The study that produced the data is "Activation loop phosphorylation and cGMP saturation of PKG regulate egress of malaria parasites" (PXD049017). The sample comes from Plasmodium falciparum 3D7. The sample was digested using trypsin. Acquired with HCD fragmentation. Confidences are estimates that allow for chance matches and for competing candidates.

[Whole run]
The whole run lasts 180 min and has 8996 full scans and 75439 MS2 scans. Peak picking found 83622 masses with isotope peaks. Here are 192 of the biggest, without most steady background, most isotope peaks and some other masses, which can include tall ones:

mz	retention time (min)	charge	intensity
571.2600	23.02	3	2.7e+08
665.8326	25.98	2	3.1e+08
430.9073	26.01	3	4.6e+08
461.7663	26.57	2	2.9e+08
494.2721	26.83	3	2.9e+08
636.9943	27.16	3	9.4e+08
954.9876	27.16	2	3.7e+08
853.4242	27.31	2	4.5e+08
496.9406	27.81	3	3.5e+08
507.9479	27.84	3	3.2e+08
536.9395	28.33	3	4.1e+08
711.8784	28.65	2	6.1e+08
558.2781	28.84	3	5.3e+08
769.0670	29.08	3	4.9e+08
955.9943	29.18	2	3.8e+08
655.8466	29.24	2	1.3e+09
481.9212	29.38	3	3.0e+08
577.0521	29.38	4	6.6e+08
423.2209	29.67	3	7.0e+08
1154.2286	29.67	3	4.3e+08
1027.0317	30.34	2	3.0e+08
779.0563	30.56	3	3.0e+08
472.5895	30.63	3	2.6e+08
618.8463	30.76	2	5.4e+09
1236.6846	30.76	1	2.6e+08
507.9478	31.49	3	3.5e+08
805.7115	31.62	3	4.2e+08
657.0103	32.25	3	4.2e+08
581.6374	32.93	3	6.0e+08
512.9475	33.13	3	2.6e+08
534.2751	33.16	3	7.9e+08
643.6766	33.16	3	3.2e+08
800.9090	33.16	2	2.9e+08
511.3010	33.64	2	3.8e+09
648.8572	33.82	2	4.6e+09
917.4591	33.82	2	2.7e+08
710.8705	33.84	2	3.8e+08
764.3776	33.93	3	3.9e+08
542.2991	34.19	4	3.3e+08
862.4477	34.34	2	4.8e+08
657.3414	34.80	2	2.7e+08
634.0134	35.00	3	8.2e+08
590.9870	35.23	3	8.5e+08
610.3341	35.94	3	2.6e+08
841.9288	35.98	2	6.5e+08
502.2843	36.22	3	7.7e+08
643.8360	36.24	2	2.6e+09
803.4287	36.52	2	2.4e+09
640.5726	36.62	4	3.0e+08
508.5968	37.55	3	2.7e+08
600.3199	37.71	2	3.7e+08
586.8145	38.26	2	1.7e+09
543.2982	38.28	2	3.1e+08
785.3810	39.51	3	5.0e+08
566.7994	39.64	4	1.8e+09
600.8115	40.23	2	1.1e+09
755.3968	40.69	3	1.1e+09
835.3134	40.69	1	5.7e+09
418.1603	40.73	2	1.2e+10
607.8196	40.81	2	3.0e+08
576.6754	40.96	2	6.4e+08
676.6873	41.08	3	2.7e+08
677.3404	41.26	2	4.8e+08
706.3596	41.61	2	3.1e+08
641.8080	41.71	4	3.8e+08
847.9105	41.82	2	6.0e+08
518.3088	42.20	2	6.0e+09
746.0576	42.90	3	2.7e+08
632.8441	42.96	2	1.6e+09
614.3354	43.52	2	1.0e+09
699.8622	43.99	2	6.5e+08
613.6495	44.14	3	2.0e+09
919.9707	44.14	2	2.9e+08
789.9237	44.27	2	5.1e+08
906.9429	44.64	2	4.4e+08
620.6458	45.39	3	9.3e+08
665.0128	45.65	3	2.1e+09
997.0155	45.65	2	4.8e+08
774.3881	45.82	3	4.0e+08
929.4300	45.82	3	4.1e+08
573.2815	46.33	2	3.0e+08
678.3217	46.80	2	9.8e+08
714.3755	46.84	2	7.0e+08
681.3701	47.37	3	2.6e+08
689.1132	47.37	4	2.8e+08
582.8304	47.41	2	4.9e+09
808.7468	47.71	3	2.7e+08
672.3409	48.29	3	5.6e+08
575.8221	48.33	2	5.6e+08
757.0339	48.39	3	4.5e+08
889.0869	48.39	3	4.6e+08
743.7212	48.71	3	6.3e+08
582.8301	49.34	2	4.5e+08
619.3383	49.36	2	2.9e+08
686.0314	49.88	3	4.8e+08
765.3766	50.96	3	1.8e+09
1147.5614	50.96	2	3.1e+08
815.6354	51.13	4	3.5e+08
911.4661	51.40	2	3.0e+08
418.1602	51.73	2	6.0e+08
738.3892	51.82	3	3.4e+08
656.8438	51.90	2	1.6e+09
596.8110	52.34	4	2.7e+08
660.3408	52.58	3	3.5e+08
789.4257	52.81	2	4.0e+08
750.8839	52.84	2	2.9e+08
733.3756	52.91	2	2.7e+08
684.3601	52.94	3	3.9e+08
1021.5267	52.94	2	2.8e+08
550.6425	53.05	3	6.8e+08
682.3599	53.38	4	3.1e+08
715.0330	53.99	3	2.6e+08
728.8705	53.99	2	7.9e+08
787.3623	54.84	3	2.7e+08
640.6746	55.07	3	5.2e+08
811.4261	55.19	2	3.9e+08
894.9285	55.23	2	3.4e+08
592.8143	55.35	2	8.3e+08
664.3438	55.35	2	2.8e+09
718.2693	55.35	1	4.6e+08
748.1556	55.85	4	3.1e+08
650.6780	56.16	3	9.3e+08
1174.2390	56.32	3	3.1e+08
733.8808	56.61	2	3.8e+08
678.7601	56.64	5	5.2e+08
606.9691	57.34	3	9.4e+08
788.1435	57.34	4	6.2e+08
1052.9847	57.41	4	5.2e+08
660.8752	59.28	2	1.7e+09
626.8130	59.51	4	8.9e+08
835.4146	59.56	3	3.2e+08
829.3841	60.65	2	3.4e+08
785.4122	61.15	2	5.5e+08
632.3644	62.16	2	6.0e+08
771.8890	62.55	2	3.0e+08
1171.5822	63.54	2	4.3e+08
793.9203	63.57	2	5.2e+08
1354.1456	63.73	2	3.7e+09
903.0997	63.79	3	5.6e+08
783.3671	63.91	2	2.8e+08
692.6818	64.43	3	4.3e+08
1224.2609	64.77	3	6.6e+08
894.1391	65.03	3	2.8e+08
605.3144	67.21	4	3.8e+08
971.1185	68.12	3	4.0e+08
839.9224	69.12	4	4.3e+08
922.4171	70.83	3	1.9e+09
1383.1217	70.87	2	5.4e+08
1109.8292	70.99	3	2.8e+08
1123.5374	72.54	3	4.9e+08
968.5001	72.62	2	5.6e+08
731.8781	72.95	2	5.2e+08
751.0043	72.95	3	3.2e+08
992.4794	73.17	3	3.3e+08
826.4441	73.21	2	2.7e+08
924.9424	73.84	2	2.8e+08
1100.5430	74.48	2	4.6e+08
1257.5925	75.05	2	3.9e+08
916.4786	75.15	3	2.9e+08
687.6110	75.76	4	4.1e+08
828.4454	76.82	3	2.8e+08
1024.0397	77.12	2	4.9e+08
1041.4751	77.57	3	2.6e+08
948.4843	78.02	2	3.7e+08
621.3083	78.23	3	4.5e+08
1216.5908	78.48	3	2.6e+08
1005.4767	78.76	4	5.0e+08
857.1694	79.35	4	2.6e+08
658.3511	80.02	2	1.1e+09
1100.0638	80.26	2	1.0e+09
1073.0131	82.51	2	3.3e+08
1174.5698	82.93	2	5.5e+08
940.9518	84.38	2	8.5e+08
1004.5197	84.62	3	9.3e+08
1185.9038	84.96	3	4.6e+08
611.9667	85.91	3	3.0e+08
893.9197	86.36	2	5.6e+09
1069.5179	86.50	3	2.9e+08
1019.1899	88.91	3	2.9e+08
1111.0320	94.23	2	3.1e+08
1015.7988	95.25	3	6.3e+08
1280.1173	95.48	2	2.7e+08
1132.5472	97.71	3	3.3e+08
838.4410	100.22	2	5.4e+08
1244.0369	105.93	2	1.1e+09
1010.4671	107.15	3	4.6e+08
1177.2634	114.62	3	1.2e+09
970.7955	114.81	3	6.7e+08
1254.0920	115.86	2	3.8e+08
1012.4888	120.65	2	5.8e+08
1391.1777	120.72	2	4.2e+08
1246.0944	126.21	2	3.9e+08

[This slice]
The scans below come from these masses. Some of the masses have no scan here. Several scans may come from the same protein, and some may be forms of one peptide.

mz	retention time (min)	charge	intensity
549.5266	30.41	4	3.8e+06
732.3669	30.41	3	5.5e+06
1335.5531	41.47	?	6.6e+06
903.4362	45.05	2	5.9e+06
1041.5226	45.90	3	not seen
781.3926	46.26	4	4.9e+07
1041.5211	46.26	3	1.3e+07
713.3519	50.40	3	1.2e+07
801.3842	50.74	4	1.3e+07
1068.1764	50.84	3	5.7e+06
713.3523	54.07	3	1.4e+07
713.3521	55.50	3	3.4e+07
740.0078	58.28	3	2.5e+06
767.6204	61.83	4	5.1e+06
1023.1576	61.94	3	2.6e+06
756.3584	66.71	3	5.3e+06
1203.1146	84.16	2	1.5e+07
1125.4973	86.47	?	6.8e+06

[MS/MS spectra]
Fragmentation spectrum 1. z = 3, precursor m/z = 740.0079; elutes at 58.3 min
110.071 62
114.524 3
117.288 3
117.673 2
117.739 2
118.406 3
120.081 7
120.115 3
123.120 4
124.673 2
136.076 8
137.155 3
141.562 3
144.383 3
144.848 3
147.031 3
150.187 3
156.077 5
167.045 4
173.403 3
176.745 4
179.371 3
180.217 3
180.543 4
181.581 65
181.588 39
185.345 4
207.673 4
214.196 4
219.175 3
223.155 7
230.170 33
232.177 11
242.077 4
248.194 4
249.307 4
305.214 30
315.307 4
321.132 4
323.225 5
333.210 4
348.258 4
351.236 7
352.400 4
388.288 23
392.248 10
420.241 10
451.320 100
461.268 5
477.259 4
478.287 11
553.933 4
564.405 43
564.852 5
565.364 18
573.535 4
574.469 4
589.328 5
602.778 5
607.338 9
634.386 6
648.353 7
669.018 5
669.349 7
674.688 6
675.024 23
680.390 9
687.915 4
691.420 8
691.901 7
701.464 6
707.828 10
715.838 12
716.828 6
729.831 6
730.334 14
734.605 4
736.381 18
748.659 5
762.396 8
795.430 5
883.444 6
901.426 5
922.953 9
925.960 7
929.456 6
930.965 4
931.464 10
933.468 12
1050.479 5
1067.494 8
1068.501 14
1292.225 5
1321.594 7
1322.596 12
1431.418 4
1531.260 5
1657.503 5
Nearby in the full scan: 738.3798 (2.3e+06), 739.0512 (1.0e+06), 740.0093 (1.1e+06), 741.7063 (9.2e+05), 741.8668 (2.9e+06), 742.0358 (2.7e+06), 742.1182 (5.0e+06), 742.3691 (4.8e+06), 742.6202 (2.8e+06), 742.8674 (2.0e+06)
Peak annotations: y1 +K[TMTpro] (451.320), y2 +I (564.405), y3 +H (701.464), y3^2 (351.236), b1 +[TMTpro]-S (392.248), b3 +SQ (607.338), b4 +E (736.381), b5 +F (883.444), y6-98^2 (478.287), b2-18 (461.268), b3-18 (589.328), b7-98 (1067.494), immonium H (110.071), immonium F (120.081), whole tag (305.214)
Top candidate: [TMTpro]-SSQEFS[Phospho]DAS[Phospho]NHIK[TMTpro] 0.99

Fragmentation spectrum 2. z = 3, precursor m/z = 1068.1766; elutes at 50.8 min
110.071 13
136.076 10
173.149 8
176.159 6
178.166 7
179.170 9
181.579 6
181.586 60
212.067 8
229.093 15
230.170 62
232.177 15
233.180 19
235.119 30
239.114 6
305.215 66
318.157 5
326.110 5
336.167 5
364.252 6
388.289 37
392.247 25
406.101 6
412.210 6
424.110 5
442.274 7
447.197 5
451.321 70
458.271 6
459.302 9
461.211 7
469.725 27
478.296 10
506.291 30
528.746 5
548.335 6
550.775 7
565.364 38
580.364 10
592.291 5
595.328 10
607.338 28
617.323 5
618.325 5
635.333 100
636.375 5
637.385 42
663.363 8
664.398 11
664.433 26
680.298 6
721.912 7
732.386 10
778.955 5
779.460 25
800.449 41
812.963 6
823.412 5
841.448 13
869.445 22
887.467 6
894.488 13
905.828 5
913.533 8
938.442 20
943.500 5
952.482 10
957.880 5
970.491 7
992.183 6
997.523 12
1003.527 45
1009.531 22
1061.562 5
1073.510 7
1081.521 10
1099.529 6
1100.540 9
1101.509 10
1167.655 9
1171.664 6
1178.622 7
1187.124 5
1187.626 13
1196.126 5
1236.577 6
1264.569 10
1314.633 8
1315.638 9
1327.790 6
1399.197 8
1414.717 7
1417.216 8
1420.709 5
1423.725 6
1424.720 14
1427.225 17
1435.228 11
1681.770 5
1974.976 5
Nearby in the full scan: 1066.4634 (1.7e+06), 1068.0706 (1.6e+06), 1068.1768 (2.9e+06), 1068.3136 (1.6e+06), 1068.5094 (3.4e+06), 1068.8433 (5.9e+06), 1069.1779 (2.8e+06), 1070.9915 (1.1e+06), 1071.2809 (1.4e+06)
Peak annotations: y1 +K[TMTpro] (451.321), y2 +N (565.364), y3 +V (664.433), y4 +D (779.460), y5 +D (894.488), b1 +[TMTpro]-S (392.247), b2 +N (506.291), b3 +E (635.333), b4 +P (732.386), b5 +H (869.445), b6 +T (970.491), b7 +E (1099.529), b9 +TN (1314.633), y2-17 (548.335), b3-18 (617.323), b6-18 (952.482), b7-18 (1081.521), a1 (364.252), a2 (478.296), a3 (607.338), a5 (841.448), internal-PHT-18 (318.157), internal-PHT (336.167), internal-DK[TMTpro]D (663.363), internal-PHTETN (680.298), immonium H (110.071), whole tag (305.215), b9 iso1 (1315.638)
Top candidate: [TMTpro]-SNEPHTETNS[Phospho]S[Phospho]IDK[TMTpro]DDVNK[TMTpro] 0.65 or [TMTpro]-SNEPHTET[Phospho]NS[Phospho]SIDK[TMTpro]DDVNK[TMTpro] 0.15 or [TMTpro]-SNEPHTET[Phospho]NSS[Phospho]IDK[TMTpro]DDVNK[TMTpro] 0.15

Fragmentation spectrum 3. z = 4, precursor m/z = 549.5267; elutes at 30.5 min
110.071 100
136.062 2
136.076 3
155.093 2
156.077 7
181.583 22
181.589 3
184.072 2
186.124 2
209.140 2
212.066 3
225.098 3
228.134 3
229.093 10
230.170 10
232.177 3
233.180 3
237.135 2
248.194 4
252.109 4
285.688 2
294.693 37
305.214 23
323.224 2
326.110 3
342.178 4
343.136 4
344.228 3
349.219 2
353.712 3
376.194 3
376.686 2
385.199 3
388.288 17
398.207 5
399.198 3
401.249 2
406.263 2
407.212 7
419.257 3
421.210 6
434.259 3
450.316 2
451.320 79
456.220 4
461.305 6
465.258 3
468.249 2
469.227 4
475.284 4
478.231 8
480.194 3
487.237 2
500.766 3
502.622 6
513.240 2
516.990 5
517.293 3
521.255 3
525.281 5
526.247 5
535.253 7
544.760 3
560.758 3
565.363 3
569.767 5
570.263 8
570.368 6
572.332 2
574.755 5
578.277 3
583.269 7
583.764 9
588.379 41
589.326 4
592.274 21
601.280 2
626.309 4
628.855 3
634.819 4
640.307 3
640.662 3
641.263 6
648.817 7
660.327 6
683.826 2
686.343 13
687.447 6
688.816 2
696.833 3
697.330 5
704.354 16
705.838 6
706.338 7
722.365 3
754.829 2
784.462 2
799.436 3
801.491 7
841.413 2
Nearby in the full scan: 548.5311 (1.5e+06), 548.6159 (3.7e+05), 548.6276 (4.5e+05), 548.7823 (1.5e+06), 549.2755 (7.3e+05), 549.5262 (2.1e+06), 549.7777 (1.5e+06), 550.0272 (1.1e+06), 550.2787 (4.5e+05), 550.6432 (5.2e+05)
Peak annotations: y1 +K[TMTpro] (451.320), y2 +H (588.379), y2^2 (294.693), y3 +V (687.447), y3^2 (344.228), y4 +N (801.491), y4^2 (401.249), y8^2 (628.855), y9^3 +H (465.258), b1 +[TMTpro]-T (406.263), b8^2 (641.263), b10^2 +IN (754.829), y2-18 (570.368), y4-17 (784.462), b2-98 (475.284), b3-98 (589.326), b4-98 (704.354), b5-98 (841.413), b5-98^2 (421.210), b6-98^2 (478.231), b7-98^2 (535.253), b8-98^2 (592.274), b9-98^2 (648.817), b10-98^2 (705.838), internal-VH-28 (209.140), internal-NI (228.134), internal-NN (229.093), internal-VH (237.135), internal-HN (252.109), internal-NNI (342.178), internal-NNN (343.136), internal-NNNI (456.220), internal-HNNN (480.194), immonium H (110.071), whole tag (305.214), b10-98^2 iso1 (706.338)
Top candidate: [TMTpro]-TS[Phospho]NDHNNNINVHK[TMTpro] 0.95

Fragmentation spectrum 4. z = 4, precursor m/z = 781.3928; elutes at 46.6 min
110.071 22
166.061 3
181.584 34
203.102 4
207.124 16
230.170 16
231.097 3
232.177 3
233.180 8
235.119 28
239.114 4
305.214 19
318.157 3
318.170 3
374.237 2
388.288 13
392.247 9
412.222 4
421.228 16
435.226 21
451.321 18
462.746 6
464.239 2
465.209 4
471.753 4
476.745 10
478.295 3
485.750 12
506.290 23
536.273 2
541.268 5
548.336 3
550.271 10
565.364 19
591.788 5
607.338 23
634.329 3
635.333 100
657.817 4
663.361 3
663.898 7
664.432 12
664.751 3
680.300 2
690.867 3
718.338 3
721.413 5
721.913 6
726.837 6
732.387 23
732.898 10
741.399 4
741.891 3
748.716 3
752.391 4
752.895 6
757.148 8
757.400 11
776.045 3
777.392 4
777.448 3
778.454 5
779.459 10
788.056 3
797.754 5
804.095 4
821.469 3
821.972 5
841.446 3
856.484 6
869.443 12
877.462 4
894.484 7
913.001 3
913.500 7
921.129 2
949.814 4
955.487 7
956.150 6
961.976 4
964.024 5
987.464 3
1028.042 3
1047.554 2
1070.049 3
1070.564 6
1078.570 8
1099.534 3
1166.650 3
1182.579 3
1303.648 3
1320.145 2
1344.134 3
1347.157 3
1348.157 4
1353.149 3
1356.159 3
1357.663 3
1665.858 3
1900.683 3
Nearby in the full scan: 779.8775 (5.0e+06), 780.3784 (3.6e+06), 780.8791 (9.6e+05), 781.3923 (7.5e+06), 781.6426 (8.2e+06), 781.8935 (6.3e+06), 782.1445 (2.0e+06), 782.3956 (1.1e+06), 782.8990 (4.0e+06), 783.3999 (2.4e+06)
Peak annotations: y1 +K[TMTpro] (451.321), y2 +N (565.364), y3 +V (664.432), y4 +D (779.459), y5 +D (894.484), y6^2 +K[TMTpro] (663.898), y7^2 +D (721.413), y9^2 +SI (821.469), b1 +[TMTpro]-S (392.247), b2 +N (506.290), b3 +E (635.333), b4 +P (732.387), b5 +H (869.443), b5^2 (435.226), b6^2 +T (485.750), b7 +E (1099.534), b7^2 (550.271), b9^2 +TN (657.817), y2-17 (548.336), y5-17 (877.462), y11-98^2 (913.001), y13-98^2 (1028.042), y14-98^2 (1078.570), b6-18^2 (476.745), b7-18^2 (541.268), b8-18 (1182.579), b8-18^2 (591.788), a2 (478.295), a3 (607.338), a5 (841.446), internal-TE-28 (203.102), internal-PH-28 (207.124), internal-TE (231.097), internal-PH (235.119), internal-HT (239.114), internal-EPHT (465.209), internal-DK[TMTpro]D (663.361), internal-PHTETN (680.300), immonium H (110.071), whole tag (305.214), y7^2 iso1 (721.913), y9^2 iso1 (821.972)
Top candidate: [TMTpro]-SNEPHTETNS[Phospho]SIDK[TMTpro]DDVNK[TMTpro] 0.75 or [TMTpro]-SNEPHTET[Phospho]NSSIDK[TMTpro]DDVNK[TMTpro] 0.15 or [TMTpro]-SNEPHTETNSS[Phospho]IDK[TMTpro]DDVNK[TMTpro] 0.10

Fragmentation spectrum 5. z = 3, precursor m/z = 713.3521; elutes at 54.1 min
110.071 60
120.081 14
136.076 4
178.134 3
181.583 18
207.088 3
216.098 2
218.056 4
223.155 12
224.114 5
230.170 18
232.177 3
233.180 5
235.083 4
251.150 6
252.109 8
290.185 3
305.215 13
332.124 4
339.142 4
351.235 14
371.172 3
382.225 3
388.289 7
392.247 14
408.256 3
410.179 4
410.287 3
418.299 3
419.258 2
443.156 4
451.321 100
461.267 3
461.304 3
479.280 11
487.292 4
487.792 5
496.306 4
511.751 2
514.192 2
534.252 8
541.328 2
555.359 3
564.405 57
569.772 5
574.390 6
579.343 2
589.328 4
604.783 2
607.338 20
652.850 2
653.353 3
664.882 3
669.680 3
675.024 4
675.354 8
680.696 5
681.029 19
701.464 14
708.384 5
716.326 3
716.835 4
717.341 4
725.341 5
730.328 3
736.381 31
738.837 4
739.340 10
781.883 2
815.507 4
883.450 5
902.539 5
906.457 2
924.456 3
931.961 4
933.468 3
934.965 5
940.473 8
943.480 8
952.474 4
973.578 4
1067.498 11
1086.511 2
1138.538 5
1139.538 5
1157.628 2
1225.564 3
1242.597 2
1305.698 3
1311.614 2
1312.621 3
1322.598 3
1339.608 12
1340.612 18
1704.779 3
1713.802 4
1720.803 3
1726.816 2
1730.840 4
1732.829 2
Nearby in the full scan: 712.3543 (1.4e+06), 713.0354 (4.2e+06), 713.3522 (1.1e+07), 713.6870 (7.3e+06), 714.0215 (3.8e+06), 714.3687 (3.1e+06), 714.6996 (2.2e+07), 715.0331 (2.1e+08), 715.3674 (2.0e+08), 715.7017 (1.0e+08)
Compared with scan 1, the neutral mass is about 79.97 Da lighter. Recurring here: scan 1's b1, b3, b4, b5, y1, y2, y3 and y3^2.
Peak annotations: y1 +K[TMTpro] (451.321), y2 +I (564.405), y3 +H (701.464), y3^2 (351.235), y4 +N (815.507), y4^2 (408.256), y5 +S (902.539), y6 +A (973.578), y6^2 (487.292), b1 +[TMTpro]-S (392.247), b2 +S (479.280), b3 +Q (607.338), b4 +E (736.381), b5 +F (883.450), y8-98 (1157.628), y9-98^2 (652.850), b2-18 (461.267), b3-18 (589.328), b6-98 (952.474), b7-98 (1067.498), b8-98 (1138.538), b9-98 (1225.564), b10-98 (1339.608), b11-98^2 (738.837), a3 (579.343), a4 (708.384), parent-98^3 (680.696), internal-SQ (216.098), internal-HI-28 (223.155), internal-NH-28 (224.114), internal-HI (251.150), internal-NH (252.109), internal-SNH (339.142), internal-ASNH (410.179), immonium H (110.071), immonium F (120.081), whole tag (305.215), y6^2 iso1 (487.792), y9-98^2 iso1 (653.353), b8-98 iso1 (1139.538), b10-98 iso1 (1340.612)
Top candidate: [TMTpro]-SSQEFS[Phospho]DASNHIK[TMTpro] 0.99

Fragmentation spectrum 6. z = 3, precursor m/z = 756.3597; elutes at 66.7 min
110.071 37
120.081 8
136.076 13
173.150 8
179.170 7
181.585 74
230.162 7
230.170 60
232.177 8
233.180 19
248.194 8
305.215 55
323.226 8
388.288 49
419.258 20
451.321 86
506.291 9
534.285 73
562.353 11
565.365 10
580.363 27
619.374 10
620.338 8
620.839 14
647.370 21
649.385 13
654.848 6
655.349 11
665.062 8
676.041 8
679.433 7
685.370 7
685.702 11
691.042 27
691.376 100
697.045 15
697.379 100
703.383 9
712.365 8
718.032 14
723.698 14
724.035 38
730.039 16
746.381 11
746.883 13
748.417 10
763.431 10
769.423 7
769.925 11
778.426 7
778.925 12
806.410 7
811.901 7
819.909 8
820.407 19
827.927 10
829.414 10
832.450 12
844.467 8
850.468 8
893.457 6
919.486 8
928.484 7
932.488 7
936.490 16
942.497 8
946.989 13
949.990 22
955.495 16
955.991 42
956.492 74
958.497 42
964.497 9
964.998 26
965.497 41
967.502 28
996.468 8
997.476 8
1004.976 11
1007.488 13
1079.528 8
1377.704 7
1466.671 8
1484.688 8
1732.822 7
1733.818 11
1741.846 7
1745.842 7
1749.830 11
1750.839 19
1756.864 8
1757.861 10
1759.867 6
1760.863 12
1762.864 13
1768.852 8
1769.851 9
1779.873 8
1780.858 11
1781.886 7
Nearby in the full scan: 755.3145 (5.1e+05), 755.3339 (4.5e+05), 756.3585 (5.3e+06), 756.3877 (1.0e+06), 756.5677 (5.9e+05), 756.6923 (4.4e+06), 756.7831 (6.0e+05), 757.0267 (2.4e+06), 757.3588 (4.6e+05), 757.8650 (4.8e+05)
Peak annotations: y1 +K[TMTpro] (451.321), y2 +E (580.363), b1 +[TMTpro]-N (419.258), b2 +D (534.285), b3 +I (647.370), b4 +T (748.417), b6 +TS (936.490), b8^2 +FR (620.338), y2-18 (562.353), y3-98 (649.385), y4-98 (763.431), y12-98 (1750.839), b9-98^2 (654.848), a2 (506.291), a3 (619.374), parent-98^3 (723.698), immonium F (120.081), whole tag (305.215)
Top candidate: [TMTpro]-NDITTSFRS[Phospho]NS[Phospho]EK[TMTpro] 0.70 or [TMTpro]-NDITT[Phospho]SFRSNS[Phospho]EK[TMTpro] 0.25

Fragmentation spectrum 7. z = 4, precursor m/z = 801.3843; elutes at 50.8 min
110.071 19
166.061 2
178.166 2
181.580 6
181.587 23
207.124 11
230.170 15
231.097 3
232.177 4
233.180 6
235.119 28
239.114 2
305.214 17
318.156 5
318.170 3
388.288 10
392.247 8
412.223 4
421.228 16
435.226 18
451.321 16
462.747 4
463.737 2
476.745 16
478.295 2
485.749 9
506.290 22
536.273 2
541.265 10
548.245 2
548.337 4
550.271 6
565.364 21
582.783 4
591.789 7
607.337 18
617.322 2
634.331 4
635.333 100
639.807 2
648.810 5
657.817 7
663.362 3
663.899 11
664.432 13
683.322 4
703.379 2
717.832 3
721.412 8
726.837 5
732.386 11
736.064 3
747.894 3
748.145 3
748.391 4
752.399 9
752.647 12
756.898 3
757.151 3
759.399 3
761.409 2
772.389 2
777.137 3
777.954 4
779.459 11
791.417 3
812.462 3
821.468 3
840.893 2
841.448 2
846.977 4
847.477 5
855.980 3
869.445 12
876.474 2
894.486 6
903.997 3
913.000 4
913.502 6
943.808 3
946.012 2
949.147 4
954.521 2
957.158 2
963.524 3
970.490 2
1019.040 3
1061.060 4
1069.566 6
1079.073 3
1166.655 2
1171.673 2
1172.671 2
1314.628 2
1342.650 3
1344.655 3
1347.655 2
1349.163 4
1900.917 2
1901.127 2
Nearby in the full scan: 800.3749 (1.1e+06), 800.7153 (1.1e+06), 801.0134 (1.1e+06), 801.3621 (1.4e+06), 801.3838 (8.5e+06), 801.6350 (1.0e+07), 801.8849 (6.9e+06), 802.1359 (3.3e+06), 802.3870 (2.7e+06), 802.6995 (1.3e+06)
Peak annotations: y1 +K[TMTpro] (451.321), y2 +N (565.364), y3 +V (664.432), y4 +D (779.459), y5 +D (894.486), y6^2 +K[TMTpro] (663.899), y7^2 +D (721.412), y8^2 +I (777.954), b1 +[TMTpro]-S (392.247), b2 +N (506.290), b3 +E (635.333), b4 +P (732.386), b5 +H (869.445), b5^2 (435.226), b6 +T (970.490), b6^2 (485.749), b7^2 +E (550.271), y2-17 (548.337), y5-18 (876.474), y9-98^2 (812.462), y10-98^2 (855.980), y11-98^2 (913.000), b3-18 (617.322), b6-18^2 (476.745), b7-18^2 (541.265), b8-98^2 (591.789), b9-98^2 (648.810), a2 (478.295), a3 (607.337), a5 (841.448), internal-PH-28 (207.124), internal-TE (231.097), internal-PH (235.119), internal-HT (239.114), internal-DK[TMTpro]D (663.362), immonium H (110.071), whole tag (305.214), y11-98^2 iso1 (913.502)
Top candidate: [TMTpro]-SNEPHTET[Phospho]NSS[Phospho]IDK[TMTpro]DDVNK[TMTpro] 0.45 or [TMTpro]-SNEPHTET[Phospho]NS[Phospho]SIDK[TMTpro]DDVNK[TMTpro] 0.30 or [TMTpro]-SNEPHT[Phospho]ETNSS[Phospho]IDK[TMTpro]DDVNK[TMTpro] 0.10 or [TMTpro]-SNEPHT[Phospho]ETNS[Phospho]SIDK[TMTpro]DDVNK[TMTpro] 0.10

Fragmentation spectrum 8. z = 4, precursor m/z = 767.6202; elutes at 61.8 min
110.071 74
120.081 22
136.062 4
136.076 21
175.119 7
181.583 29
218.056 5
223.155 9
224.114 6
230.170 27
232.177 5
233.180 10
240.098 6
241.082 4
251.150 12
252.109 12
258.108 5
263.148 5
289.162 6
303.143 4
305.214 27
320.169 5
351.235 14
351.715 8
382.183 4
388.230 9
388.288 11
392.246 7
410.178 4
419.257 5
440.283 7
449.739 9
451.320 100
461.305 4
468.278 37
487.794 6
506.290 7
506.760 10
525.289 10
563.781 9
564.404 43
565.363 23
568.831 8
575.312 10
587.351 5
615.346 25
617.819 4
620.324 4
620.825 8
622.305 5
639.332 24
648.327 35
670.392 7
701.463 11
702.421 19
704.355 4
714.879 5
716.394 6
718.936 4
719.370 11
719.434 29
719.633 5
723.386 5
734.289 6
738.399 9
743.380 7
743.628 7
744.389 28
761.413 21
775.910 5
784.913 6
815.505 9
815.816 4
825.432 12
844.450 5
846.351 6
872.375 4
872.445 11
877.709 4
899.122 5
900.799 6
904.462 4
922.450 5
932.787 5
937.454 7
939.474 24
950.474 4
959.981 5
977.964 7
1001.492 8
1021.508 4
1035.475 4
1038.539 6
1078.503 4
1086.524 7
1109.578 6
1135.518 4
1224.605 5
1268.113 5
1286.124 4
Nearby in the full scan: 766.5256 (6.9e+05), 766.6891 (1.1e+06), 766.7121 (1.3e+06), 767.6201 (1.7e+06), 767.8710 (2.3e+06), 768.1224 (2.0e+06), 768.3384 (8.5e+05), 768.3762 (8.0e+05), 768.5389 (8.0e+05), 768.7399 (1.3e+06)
Peak annotations: y1 +K[TMTpro] (451.320), y2 +I (564.404), y3 +H (701.463), y3^2 (351.235), y4 +N (815.505), b1 +[TMTpro]-S (392.246), b2 +N (506.290), b5^2 +S[Phospho]EK[TMTpro] (617.819), b3-98 (575.312), b4-98 (704.355), b5-98^2 (568.831), internal-ASNH (410.178), immonium H (110.071), immonium F (120.081), whole tag (305.214)
Top candidate: [TMTpro]-SNS[Phospho]EK[TMTpro]SS[Phospho]QEFSDASNHIK[TMTpro] 0.35 or [TMTpro]-SNS[Phospho]EK[TMTpro]S[Phospho]SQEFSDASNHIK[TMTpro] 0.30 or [TMTpro]-SNS[Phospho]EK[TMTpro]SSQEFS[Phospho]DASNHIK[TMTpro] 0.25 or [TMTpro]-SNS[Phospho]EK[TMTpro]SSQEFSDAS[Phospho]NHIK[TMTpro] 0.05

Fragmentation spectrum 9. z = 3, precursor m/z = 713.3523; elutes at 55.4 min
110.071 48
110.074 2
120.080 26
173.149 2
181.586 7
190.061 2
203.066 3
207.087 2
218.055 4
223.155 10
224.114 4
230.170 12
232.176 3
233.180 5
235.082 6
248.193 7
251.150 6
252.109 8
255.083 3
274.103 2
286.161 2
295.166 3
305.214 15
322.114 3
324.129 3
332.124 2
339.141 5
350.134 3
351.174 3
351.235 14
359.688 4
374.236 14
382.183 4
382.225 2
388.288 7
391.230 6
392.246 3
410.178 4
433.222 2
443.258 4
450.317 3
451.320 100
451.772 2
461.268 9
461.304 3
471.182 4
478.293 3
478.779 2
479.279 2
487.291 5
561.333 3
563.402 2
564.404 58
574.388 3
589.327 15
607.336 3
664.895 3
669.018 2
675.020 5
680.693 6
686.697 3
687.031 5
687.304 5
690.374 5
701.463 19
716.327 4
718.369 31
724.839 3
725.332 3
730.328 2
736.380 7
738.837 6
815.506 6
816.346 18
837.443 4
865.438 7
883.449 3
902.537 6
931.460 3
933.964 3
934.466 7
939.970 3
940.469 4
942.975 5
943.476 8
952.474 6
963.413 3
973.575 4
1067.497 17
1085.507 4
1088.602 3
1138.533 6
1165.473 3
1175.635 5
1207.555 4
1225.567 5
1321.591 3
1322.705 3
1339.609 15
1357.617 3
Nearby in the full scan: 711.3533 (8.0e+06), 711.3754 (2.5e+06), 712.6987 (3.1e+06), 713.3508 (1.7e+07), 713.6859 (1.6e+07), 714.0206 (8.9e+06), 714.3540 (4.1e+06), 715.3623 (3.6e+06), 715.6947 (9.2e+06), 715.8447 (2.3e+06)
Same precursor as scan 5. A modification may sit on another residue here, which would move the fragments between the two sites. Recurring here: scan 5's y1, y2, y3, y3^2, y4, y5, y6 and y6^2.
Peak annotations: y1 +K[TMTpro] (451.320), y2 +I (564.404), y3 +H (701.463), y3^2 (351.235), y4 +N (815.506), y5 +S (902.537), y5^2 (451.772), y6 +A (973.575), y6^2 (487.291), y7 +D (1088.602), y8 +S (1175.635), y9 +F (1322.705), b3 +[TMTpro]-S[Phospho]SQ (687.304), b4 +E (816.346), b5 +F (963.413), b7 +SD (1165.473), y5-17^2 (443.258), y6-17^2 (478.779), b2-98 (461.268), b3-98 (589.327), b4-98 (718.369), b5-98 (865.438), b6-98 (952.474), b7-98 (1067.497), b8-98 (1138.533), b9-98 (1225.567), b10-98 (1339.609), b11-98^2 (738.837), parent-98^3 (680.693), internal-SD (203.066), internal-HI-28 (223.155), internal-NH-28 (224.114), internal-HI (251.150), internal-NH (252.109), internal-SDA (274.103), internal-FSD-18 (332.124), internal-SNH (339.141), internal-FSD (350.134), internal-ASNH (410.178), immonium H (110.071), immonium F (120.080), whole tag (305.214), y6-17^2 iso1 (479.279)
Top candidate: [TMTpro]-S[Phospho]SQEFSDASNHIK[TMTpro] 0.50 or [TMTpro]-SS[Phospho]QEFSDASNHIK[TMTpro] 0.45

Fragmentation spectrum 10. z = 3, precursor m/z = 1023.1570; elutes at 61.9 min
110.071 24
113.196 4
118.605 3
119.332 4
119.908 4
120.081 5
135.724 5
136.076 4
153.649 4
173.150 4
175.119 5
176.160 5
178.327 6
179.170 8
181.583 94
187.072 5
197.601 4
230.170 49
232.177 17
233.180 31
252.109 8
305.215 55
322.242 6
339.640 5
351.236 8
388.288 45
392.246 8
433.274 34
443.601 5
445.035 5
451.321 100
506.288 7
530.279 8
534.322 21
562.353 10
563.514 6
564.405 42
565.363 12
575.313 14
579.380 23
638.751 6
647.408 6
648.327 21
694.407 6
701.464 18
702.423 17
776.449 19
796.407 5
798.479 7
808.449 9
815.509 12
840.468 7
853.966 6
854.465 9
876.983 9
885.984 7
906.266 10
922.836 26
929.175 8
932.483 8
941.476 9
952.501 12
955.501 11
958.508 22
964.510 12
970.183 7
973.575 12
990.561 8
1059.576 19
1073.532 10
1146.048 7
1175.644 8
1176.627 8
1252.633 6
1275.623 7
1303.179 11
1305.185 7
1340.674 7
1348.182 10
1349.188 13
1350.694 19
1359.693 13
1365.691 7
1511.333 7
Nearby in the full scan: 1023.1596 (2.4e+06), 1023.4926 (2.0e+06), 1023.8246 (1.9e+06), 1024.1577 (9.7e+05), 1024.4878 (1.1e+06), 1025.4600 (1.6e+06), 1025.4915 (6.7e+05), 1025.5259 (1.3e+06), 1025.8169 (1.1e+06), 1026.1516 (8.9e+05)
Peak annotations: y1 +K[TMTpro] (451.321), y2 +I (564.405), y3 +H (701.464), y3^2 (351.236), y4 +N (815.509), y6 +AS (973.575), y8 +SD (1175.644), b1 +[TMTpro]-S (392.246), b2 +N (506.288), y4-17 (798.479), b3-98 (575.313), immonium H (110.071), immonium F (120.081), whole tag (305.215)
Top candidate: [TMTpro]-SNS[Phospho]EK[TMTpro]S[Phospho]SQEFSDASNHIK[TMTpro] 0.45 or [TMTpro]-SNS[Phospho]EK[TMTpro]SS[Phospho]QEFSDASNHIK[TMTpro] 0.40 or [TMTpro]-SNSEK[TMTpro]S[Phospho]S[Phospho]QEFSDASNHIK[TMTpro] 0.05

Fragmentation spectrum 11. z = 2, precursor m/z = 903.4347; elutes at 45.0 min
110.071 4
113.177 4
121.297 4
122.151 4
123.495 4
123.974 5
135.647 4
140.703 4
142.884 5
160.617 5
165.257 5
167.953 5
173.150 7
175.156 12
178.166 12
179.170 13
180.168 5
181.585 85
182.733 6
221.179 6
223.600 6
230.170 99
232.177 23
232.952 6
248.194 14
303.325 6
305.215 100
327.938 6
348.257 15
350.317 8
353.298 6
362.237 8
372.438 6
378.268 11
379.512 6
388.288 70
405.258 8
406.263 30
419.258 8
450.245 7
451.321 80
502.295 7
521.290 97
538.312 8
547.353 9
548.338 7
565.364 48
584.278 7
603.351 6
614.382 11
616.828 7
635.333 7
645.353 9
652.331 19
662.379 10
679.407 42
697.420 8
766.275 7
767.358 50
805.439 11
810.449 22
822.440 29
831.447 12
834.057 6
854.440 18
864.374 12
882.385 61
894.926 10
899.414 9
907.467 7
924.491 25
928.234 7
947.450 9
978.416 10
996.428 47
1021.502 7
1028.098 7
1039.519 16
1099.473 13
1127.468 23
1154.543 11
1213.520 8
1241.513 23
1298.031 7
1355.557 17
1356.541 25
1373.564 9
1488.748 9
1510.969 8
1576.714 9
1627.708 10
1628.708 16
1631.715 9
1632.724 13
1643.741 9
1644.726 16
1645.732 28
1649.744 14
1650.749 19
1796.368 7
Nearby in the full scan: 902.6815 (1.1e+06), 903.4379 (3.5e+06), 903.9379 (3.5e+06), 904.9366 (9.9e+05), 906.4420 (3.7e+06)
Peak annotations: y1 +K[TMTpro] (451.321), y2 +N (565.364), y3 +N (679.407), y4 +M (810.449), y5 +N (924.491), y6 +D (1039.519), y7 +D (1154.543), b1 +[TMTpro]-T (406.263), b2 +D (521.290), b3 +M (652.331), b4 +D (767.358), b5 +D (882.385), b6 +N (996.428), b7 +M (1127.468), b8 +N (1241.513), b9 +N (1355.557), y2-18 (547.353), y2-17 (548.338), y3-17 (662.379), y5-17 (907.467), y6-18 (1021.502), b5-18 (864.374), b6-18 (978.416), a1 (378.268), a7 (1099.473), a8 (1213.520), parent-17^2 (894.926), whole tag (305.215)
Top candidate: [TMTpro]-TDMDDNMNNK[TMTpro] 0.99

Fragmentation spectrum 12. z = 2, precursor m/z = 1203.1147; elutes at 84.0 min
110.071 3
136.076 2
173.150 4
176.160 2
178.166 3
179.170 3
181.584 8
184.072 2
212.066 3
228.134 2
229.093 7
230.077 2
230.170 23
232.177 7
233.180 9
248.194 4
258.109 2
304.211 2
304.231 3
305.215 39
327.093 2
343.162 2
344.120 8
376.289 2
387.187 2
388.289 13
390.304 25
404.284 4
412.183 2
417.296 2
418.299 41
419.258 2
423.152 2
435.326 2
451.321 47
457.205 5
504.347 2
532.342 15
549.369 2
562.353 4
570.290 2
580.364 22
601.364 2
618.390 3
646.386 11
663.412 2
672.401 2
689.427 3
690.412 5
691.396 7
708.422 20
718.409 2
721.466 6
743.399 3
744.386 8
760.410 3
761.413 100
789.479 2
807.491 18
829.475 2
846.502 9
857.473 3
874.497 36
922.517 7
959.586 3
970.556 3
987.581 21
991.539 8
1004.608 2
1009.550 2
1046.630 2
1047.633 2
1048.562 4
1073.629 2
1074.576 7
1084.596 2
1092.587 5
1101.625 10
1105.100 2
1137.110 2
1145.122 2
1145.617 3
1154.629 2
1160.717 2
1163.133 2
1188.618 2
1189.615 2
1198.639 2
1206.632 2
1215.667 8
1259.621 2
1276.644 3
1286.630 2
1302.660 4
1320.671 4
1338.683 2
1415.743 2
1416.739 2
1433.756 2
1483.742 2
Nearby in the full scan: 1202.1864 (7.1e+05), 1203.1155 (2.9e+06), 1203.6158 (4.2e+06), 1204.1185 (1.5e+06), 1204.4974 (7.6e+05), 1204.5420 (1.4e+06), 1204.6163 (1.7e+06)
Peak annotations: y1 +K[TMTpro] (451.321), y2 +E (580.364), y3 +Q (708.422), y4 +V (807.491), y5 +D (922.517), y6 +S (1009.550), b1 +[TMTpro]-I (418.299), b2 +N (532.342), b3 +N (646.386), b4 +D (761.413), b5 +I (874.497), b6 +I (987.581), b7 +N (1101.625), b8 +N (1215.667), y2-18 (562.353), y3-18 (690.412), y3-17 (691.396), y4-18 (789.479), y6-18 (991.539), y7-98 (1092.587), y8-98 (1206.632), y9-98 (1320.671), y10-98 (1433.756), b4-18 (743.399), b4-17 (744.386), b5-17 (857.473), b6-17 (970.556), b7-17 (1084.596), b8-17 (1198.639), a1 (390.304), a2 (504.347), a3 (618.390), a5 (846.502), a6 (959.586), a7 (1073.629), internal-IN (228.134), internal-NN (229.093), internal-ND (230.077), internal-QE (258.109), internal-NDI (343.162), internal-NND (344.120), internal-NNDI (457.205), whole tag (305.215)
Top candidate: [TMTpro]-INNDIINNT[Phospho]SDVQEK[TMTpro] 0.50 or [TMTpro]-INNDIINNTS[Phospho]DVQEK[TMTpro] 0.50

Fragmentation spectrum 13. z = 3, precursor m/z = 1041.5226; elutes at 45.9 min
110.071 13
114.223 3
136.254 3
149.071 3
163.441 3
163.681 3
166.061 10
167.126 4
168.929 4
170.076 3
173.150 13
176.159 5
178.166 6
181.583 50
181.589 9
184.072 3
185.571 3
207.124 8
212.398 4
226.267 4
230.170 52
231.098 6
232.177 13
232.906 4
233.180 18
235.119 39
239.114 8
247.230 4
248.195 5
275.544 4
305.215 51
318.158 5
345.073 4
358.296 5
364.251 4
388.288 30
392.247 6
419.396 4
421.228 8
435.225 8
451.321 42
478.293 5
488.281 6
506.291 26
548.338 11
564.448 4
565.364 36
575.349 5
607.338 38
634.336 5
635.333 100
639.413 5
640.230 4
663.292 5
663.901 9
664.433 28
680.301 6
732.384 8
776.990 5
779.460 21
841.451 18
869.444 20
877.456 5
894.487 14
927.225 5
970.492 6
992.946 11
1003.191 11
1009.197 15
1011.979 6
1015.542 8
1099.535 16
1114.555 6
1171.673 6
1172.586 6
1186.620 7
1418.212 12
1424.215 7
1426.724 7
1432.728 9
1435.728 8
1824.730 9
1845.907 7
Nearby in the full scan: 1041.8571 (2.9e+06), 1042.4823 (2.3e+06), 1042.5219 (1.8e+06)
Peak annotations: y1 +K[TMTpro] (451.321), y2 +N (565.364), y3 +V (664.433), y4 +D (779.460), y5 +D (894.487), y6^2 +K[TMTpro] (663.901), b1 +[TMTpro]-S (392.247), b2 +N (506.291), b3 +E (635.333), b4 +P (732.384), b5 +H (869.444), b5^2 (435.225), b6 +T (970.492), b7 +E (1099.535), y2-17 (548.338), y5-17 (877.456), b2-18 (488.281), a1 (364.251), a2 (478.293), a3 (607.338), a5 (841.451), internal-PH-28 (207.124), internal-TE (231.098), internal-PH (235.119), internal-HT (239.114), internal-PHTETN (680.301), immonium H (110.071), whole tag (305.215)
Top candidate: [TMTpro]-SNEPHTETNSS[Phospho]IDK[TMTpro]DDVNK[TMTpro] 0.35 or [TMTpro]-SNEPHTETNS[Phospho]SIDK[TMTpro]DDVNK[TMTpro] 0.30 or [TMTpro]-SNEPHTET[Phospho]NSSIDK[TMTpro]DDVNK[TMTpro] 0.30

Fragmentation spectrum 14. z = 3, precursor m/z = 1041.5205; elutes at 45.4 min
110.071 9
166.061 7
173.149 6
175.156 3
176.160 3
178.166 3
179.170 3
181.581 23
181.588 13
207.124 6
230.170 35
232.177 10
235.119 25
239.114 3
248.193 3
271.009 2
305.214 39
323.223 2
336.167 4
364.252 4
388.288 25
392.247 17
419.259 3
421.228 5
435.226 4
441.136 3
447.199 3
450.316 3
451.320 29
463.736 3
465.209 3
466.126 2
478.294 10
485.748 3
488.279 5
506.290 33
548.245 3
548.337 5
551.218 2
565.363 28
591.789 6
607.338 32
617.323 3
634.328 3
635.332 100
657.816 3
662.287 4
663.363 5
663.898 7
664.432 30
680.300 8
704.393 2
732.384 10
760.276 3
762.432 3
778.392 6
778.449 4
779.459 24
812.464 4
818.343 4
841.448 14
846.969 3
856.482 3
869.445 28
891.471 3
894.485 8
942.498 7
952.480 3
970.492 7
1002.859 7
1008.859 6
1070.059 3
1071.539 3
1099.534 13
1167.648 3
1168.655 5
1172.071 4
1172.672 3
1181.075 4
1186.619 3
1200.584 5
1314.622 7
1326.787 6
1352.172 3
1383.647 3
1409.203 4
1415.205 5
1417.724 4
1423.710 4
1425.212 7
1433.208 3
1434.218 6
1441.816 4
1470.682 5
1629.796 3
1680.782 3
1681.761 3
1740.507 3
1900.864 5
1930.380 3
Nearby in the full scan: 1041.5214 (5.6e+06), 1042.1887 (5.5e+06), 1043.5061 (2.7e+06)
Peak annotations: y1 +K[TMTpro] (451.320), y2 +N (565.363), y3 +V (664.432), y4 +D (779.459), y5 +D (894.485), y6 +K[TMTpro] (1326.787), y6^2 (663.898), y7 +D (1441.816), b1 +[TMTpro]-S (392.247), b2 +N (506.290), b3 +E (635.332), b4 +P (732.384), b5 +H (869.445), b5^2 (435.226), b6 +T (970.492), b6^2 (485.748), b7 +E (1099.534), b8 +T (1200.584), b9 +N (1314.622), b9^2 (657.816), y2-17 (548.337), y4-17 (762.432), y9-98^2 (812.464), b2-18 (488.279), b3-18 (617.323), b6-18 (952.480), b8-18^2 (591.789), b10-18 (1383.647), b11-98 (1470.682), b16-98^2 (1181.075), a1 (364.252), a2 (478.294), a3 (607.338), a4 (704.393), a5 (841.448), a6 (942.498), a7 (1071.539), parent-98^3 (1008.859), internal-PH-28 (207.124), internal-PH (235.119), internal-HT (239.114), internal-PHT (336.167), internal-EPHT (465.209), internal-DK[TMTpro]D (663.363), internal-PHTETN (680.300), internal-DK[TMTpro]DD (778.392), immonium H (110.071), whole tag (305.214)
Top candidate: [TMTpro]-SNEPHTETNSS[Phospho]IDK[TMTpro]DDVNK[TMTpro] 0.80 or [TMTpro]-SNEPHTETNS[Phospho]SIDK[TMTpro]DDVNK[TMTpro] 0.20

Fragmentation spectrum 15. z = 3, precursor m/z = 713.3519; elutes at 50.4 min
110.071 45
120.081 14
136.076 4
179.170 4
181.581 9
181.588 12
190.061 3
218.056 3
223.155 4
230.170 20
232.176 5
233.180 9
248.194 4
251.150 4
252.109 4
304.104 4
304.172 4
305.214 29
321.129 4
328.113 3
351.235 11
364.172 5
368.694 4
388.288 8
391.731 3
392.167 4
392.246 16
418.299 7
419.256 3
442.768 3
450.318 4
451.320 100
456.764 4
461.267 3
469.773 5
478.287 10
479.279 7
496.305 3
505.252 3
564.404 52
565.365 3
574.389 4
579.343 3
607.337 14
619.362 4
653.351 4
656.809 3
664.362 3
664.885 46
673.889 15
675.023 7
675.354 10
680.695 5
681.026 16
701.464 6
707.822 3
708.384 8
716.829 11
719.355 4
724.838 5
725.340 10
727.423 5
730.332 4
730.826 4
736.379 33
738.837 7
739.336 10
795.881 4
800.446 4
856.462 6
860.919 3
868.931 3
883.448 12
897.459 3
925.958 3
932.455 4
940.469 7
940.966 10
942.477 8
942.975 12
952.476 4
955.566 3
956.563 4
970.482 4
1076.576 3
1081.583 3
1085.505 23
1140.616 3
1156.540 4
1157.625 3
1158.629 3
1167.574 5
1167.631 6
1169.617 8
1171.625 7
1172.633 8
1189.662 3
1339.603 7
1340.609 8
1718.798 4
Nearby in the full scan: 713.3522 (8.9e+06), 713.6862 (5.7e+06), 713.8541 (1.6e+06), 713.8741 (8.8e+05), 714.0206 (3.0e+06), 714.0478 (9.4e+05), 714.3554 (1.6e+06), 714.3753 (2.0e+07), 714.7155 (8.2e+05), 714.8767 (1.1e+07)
The same precursor as scan 5, but 4 min earlier. A modification may sit on another residue here, which would move the fragments between the two sites. Shared peaks include scan 5's b2, b3, b4, b5, y1, y2, y3 and y3^2.
Peak annotations: y1 +K[TMTpro] (451.320), y2 +I (564.404), y3 +H (701.464), y3^2 (351.235), b1 +[TMTpro]-S (392.246), b2 +S (479.279), b3 +Q (607.337), b4 +E (736.379), b5 +F (883.448), b6 +S (970.482), b7 +D (1085.505), b8 +A (1156.540), y5-98^2 (442.768), y6-98 (955.566), y6-98^2 (478.287), y8-98 (1157.625), b2-18 (461.267), b4-17 (719.355), b6-18 (952.476), b10-98 (1339.603), b11-98^2 (738.837), a3 (579.343), a4 (708.384), parent-98^3 (680.695), internal-HI-28 (223.155), internal-HI (251.150), internal-NH (252.109), immonium H (110.071), immonium F (120.081), whole tag (305.214), b11-98^2 iso1 (739.336), y8-98 iso1 (1158.629), b10-98 iso1 (1340.609)
Top candidate: [TMTpro]-SSQEFSDAS[Phospho]NHIK[TMTpro] 0.99

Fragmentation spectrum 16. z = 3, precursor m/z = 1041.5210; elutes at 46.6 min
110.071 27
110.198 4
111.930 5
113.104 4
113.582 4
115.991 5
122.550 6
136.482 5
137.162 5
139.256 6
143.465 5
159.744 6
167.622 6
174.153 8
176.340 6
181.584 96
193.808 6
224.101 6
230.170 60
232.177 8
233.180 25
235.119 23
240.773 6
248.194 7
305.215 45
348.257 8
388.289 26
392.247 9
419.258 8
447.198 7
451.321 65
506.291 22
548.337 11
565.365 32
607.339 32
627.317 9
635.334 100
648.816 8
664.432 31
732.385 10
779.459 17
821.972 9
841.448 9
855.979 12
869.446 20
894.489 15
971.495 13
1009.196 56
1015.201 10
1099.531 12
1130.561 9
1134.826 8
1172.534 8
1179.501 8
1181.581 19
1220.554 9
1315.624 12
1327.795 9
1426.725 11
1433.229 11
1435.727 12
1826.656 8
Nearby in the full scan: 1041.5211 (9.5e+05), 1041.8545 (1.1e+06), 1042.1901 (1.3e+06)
Peak annotations: y1 +K[TMTpro] (451.321), y2 +N (565.365), y3 +V (664.432), y4 +D (779.459), y5 +D (894.489), b1 +[TMTpro]-S (392.247), b2 +N (506.291), b3 +E (635.334), b4 +P (732.385), b5 +H (869.446), b7 +TE (1099.531), y2-17 (548.337), y10-98^2 (855.979), b9-18^2 (648.816), a3 (607.339), a5 (841.448), internal-PH (235.119), immonium H (110.071), whole tag (305.215)
Top candidate: [TMTpro]-SNEPHTETNSS[Phospho]IDK[TMTpro]DDVNK[TMTpro] 0.35 or [TMTpro]-SNEPHTETNS[Phospho]SIDK[TMTpro]DDVNK[TMTpro] 0.25 or [TMTpro]-SNEPHT[Phospho]ETNSSIDK[TMTpro]DDVNK[TMTpro] 0.20 or [TMTpro]-SNEPHTET[Phospho]NSSIDK[TMTpro]DDVNK[TMTpro] 0.15

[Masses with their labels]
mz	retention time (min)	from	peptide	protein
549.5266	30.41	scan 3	[TMTpro]-TS[Phospho]NDHNNNINVHK[TMTpro]	Multidrug resistance protein 2 (Q8IKZ6)
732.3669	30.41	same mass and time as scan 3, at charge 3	[TMTpro]-TS[Phospho]NDHNNNINVHK[TMTpro]	Multidrug resistance protein 2 (Q8IKZ6)
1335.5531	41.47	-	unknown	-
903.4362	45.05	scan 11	[TMTpro]-TDMDDNMNNK[TMTpro]	Multidrug resistance protein 2 (Q8IKZ6)
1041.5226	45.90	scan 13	[TMTpro]-SNEPHTETNSS[Phospho]IDK[TMTpro]DDVNK[TMTpro] (site uncertain)	Multidrug resistance protein 2 (Q8IKZ6)
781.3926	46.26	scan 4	[TMTpro]-SNEPHTETNS[Phospho]SIDK[TMTpro]DDVNK[TMTpro] (site uncertain)	Multidrug resistance protein 2 (Q8IKZ6)
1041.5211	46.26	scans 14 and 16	[TMTpro]-SNEPHTETNSS[Phospho]IDK[TMTpro]DDVNK[TMTpro] (site uncertain)	Multidrug resistance protein 2 (Q8IKZ6)
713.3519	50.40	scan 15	[TMTpro]-SSQEFSDAS[Phospho]NHIK[TMTpro]	Multidrug resistance protein 2 (Q8IKZ6)
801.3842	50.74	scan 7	[TMTpro]-SNEPHTET[Phospho]NSS[Phospho]IDK[TMTpro]DDVNK[TMTpro] (site uncertain)	Multidrug resistance protein 2 (Q8IKZ6)
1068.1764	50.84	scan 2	[TMTpro]-SNEPHTETNS[Phospho]S[Phospho]IDK[TMTpro]DDVNK[TMTpro] (site uncertain)	Multidrug resistance protein 2 (Q8IKZ6)
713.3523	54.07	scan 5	[TMTpro]-SSQEFS[Phospho]DASNHIK[TMTpro]	Multidrug resistance protein 2 (Q8IKZ6)
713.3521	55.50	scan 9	[TMTpro]-S[Phospho]SQEFSDASNHIK[TMTpro] (site uncertain)	Multidrug resistance protein 2 (Q8IKZ6)
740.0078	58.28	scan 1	[TMTpro]-SSQEFS[Phospho]DAS[Phospho]NHIK[TMTpro]	Multidrug resistance protein 2 (Q8IKZ6)
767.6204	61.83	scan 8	[TMTpro]-SNS[Phospho]EK[TMTpro]SS[Phospho]QEFSDASNHIK[TMTpro] (site uncertain)	Multidrug resistance protein 2 (Q8IKZ6)
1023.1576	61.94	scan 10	[TMTpro]-SNS[Phospho]EK[TMTpro]S[Phospho]SQEFSDASNHIK[TMTpro] (site uncertain)	Multidrug resistance protein 2 (Q8IKZ6)
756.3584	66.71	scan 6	[TMTpro]-NDITTSFRS[Phospho]NS[Phospho]EK[TMTpro] (site uncertain)	Multidrug resistance protein 2 (Q8IKZ6)
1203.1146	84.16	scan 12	[TMTpro]-INNDIINNT[Phospho]SDVQEK[TMTpro] (site uncertain)	Multidrug resistance protein 2 (Q8IKZ6)
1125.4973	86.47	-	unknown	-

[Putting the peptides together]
- Scans 1, 2, 3, 4, 5, 6, 7, 8, 9, 10, 11, 12, 13, 14, 15 and 16: 7 peptides of Multidrug resistance protein 2 (PF3D7_1447900, Q8IKZ6). These scans cover residues 239-253, 925-943, 958-983, 987-999 and 1013-1022 of its 1024 residues.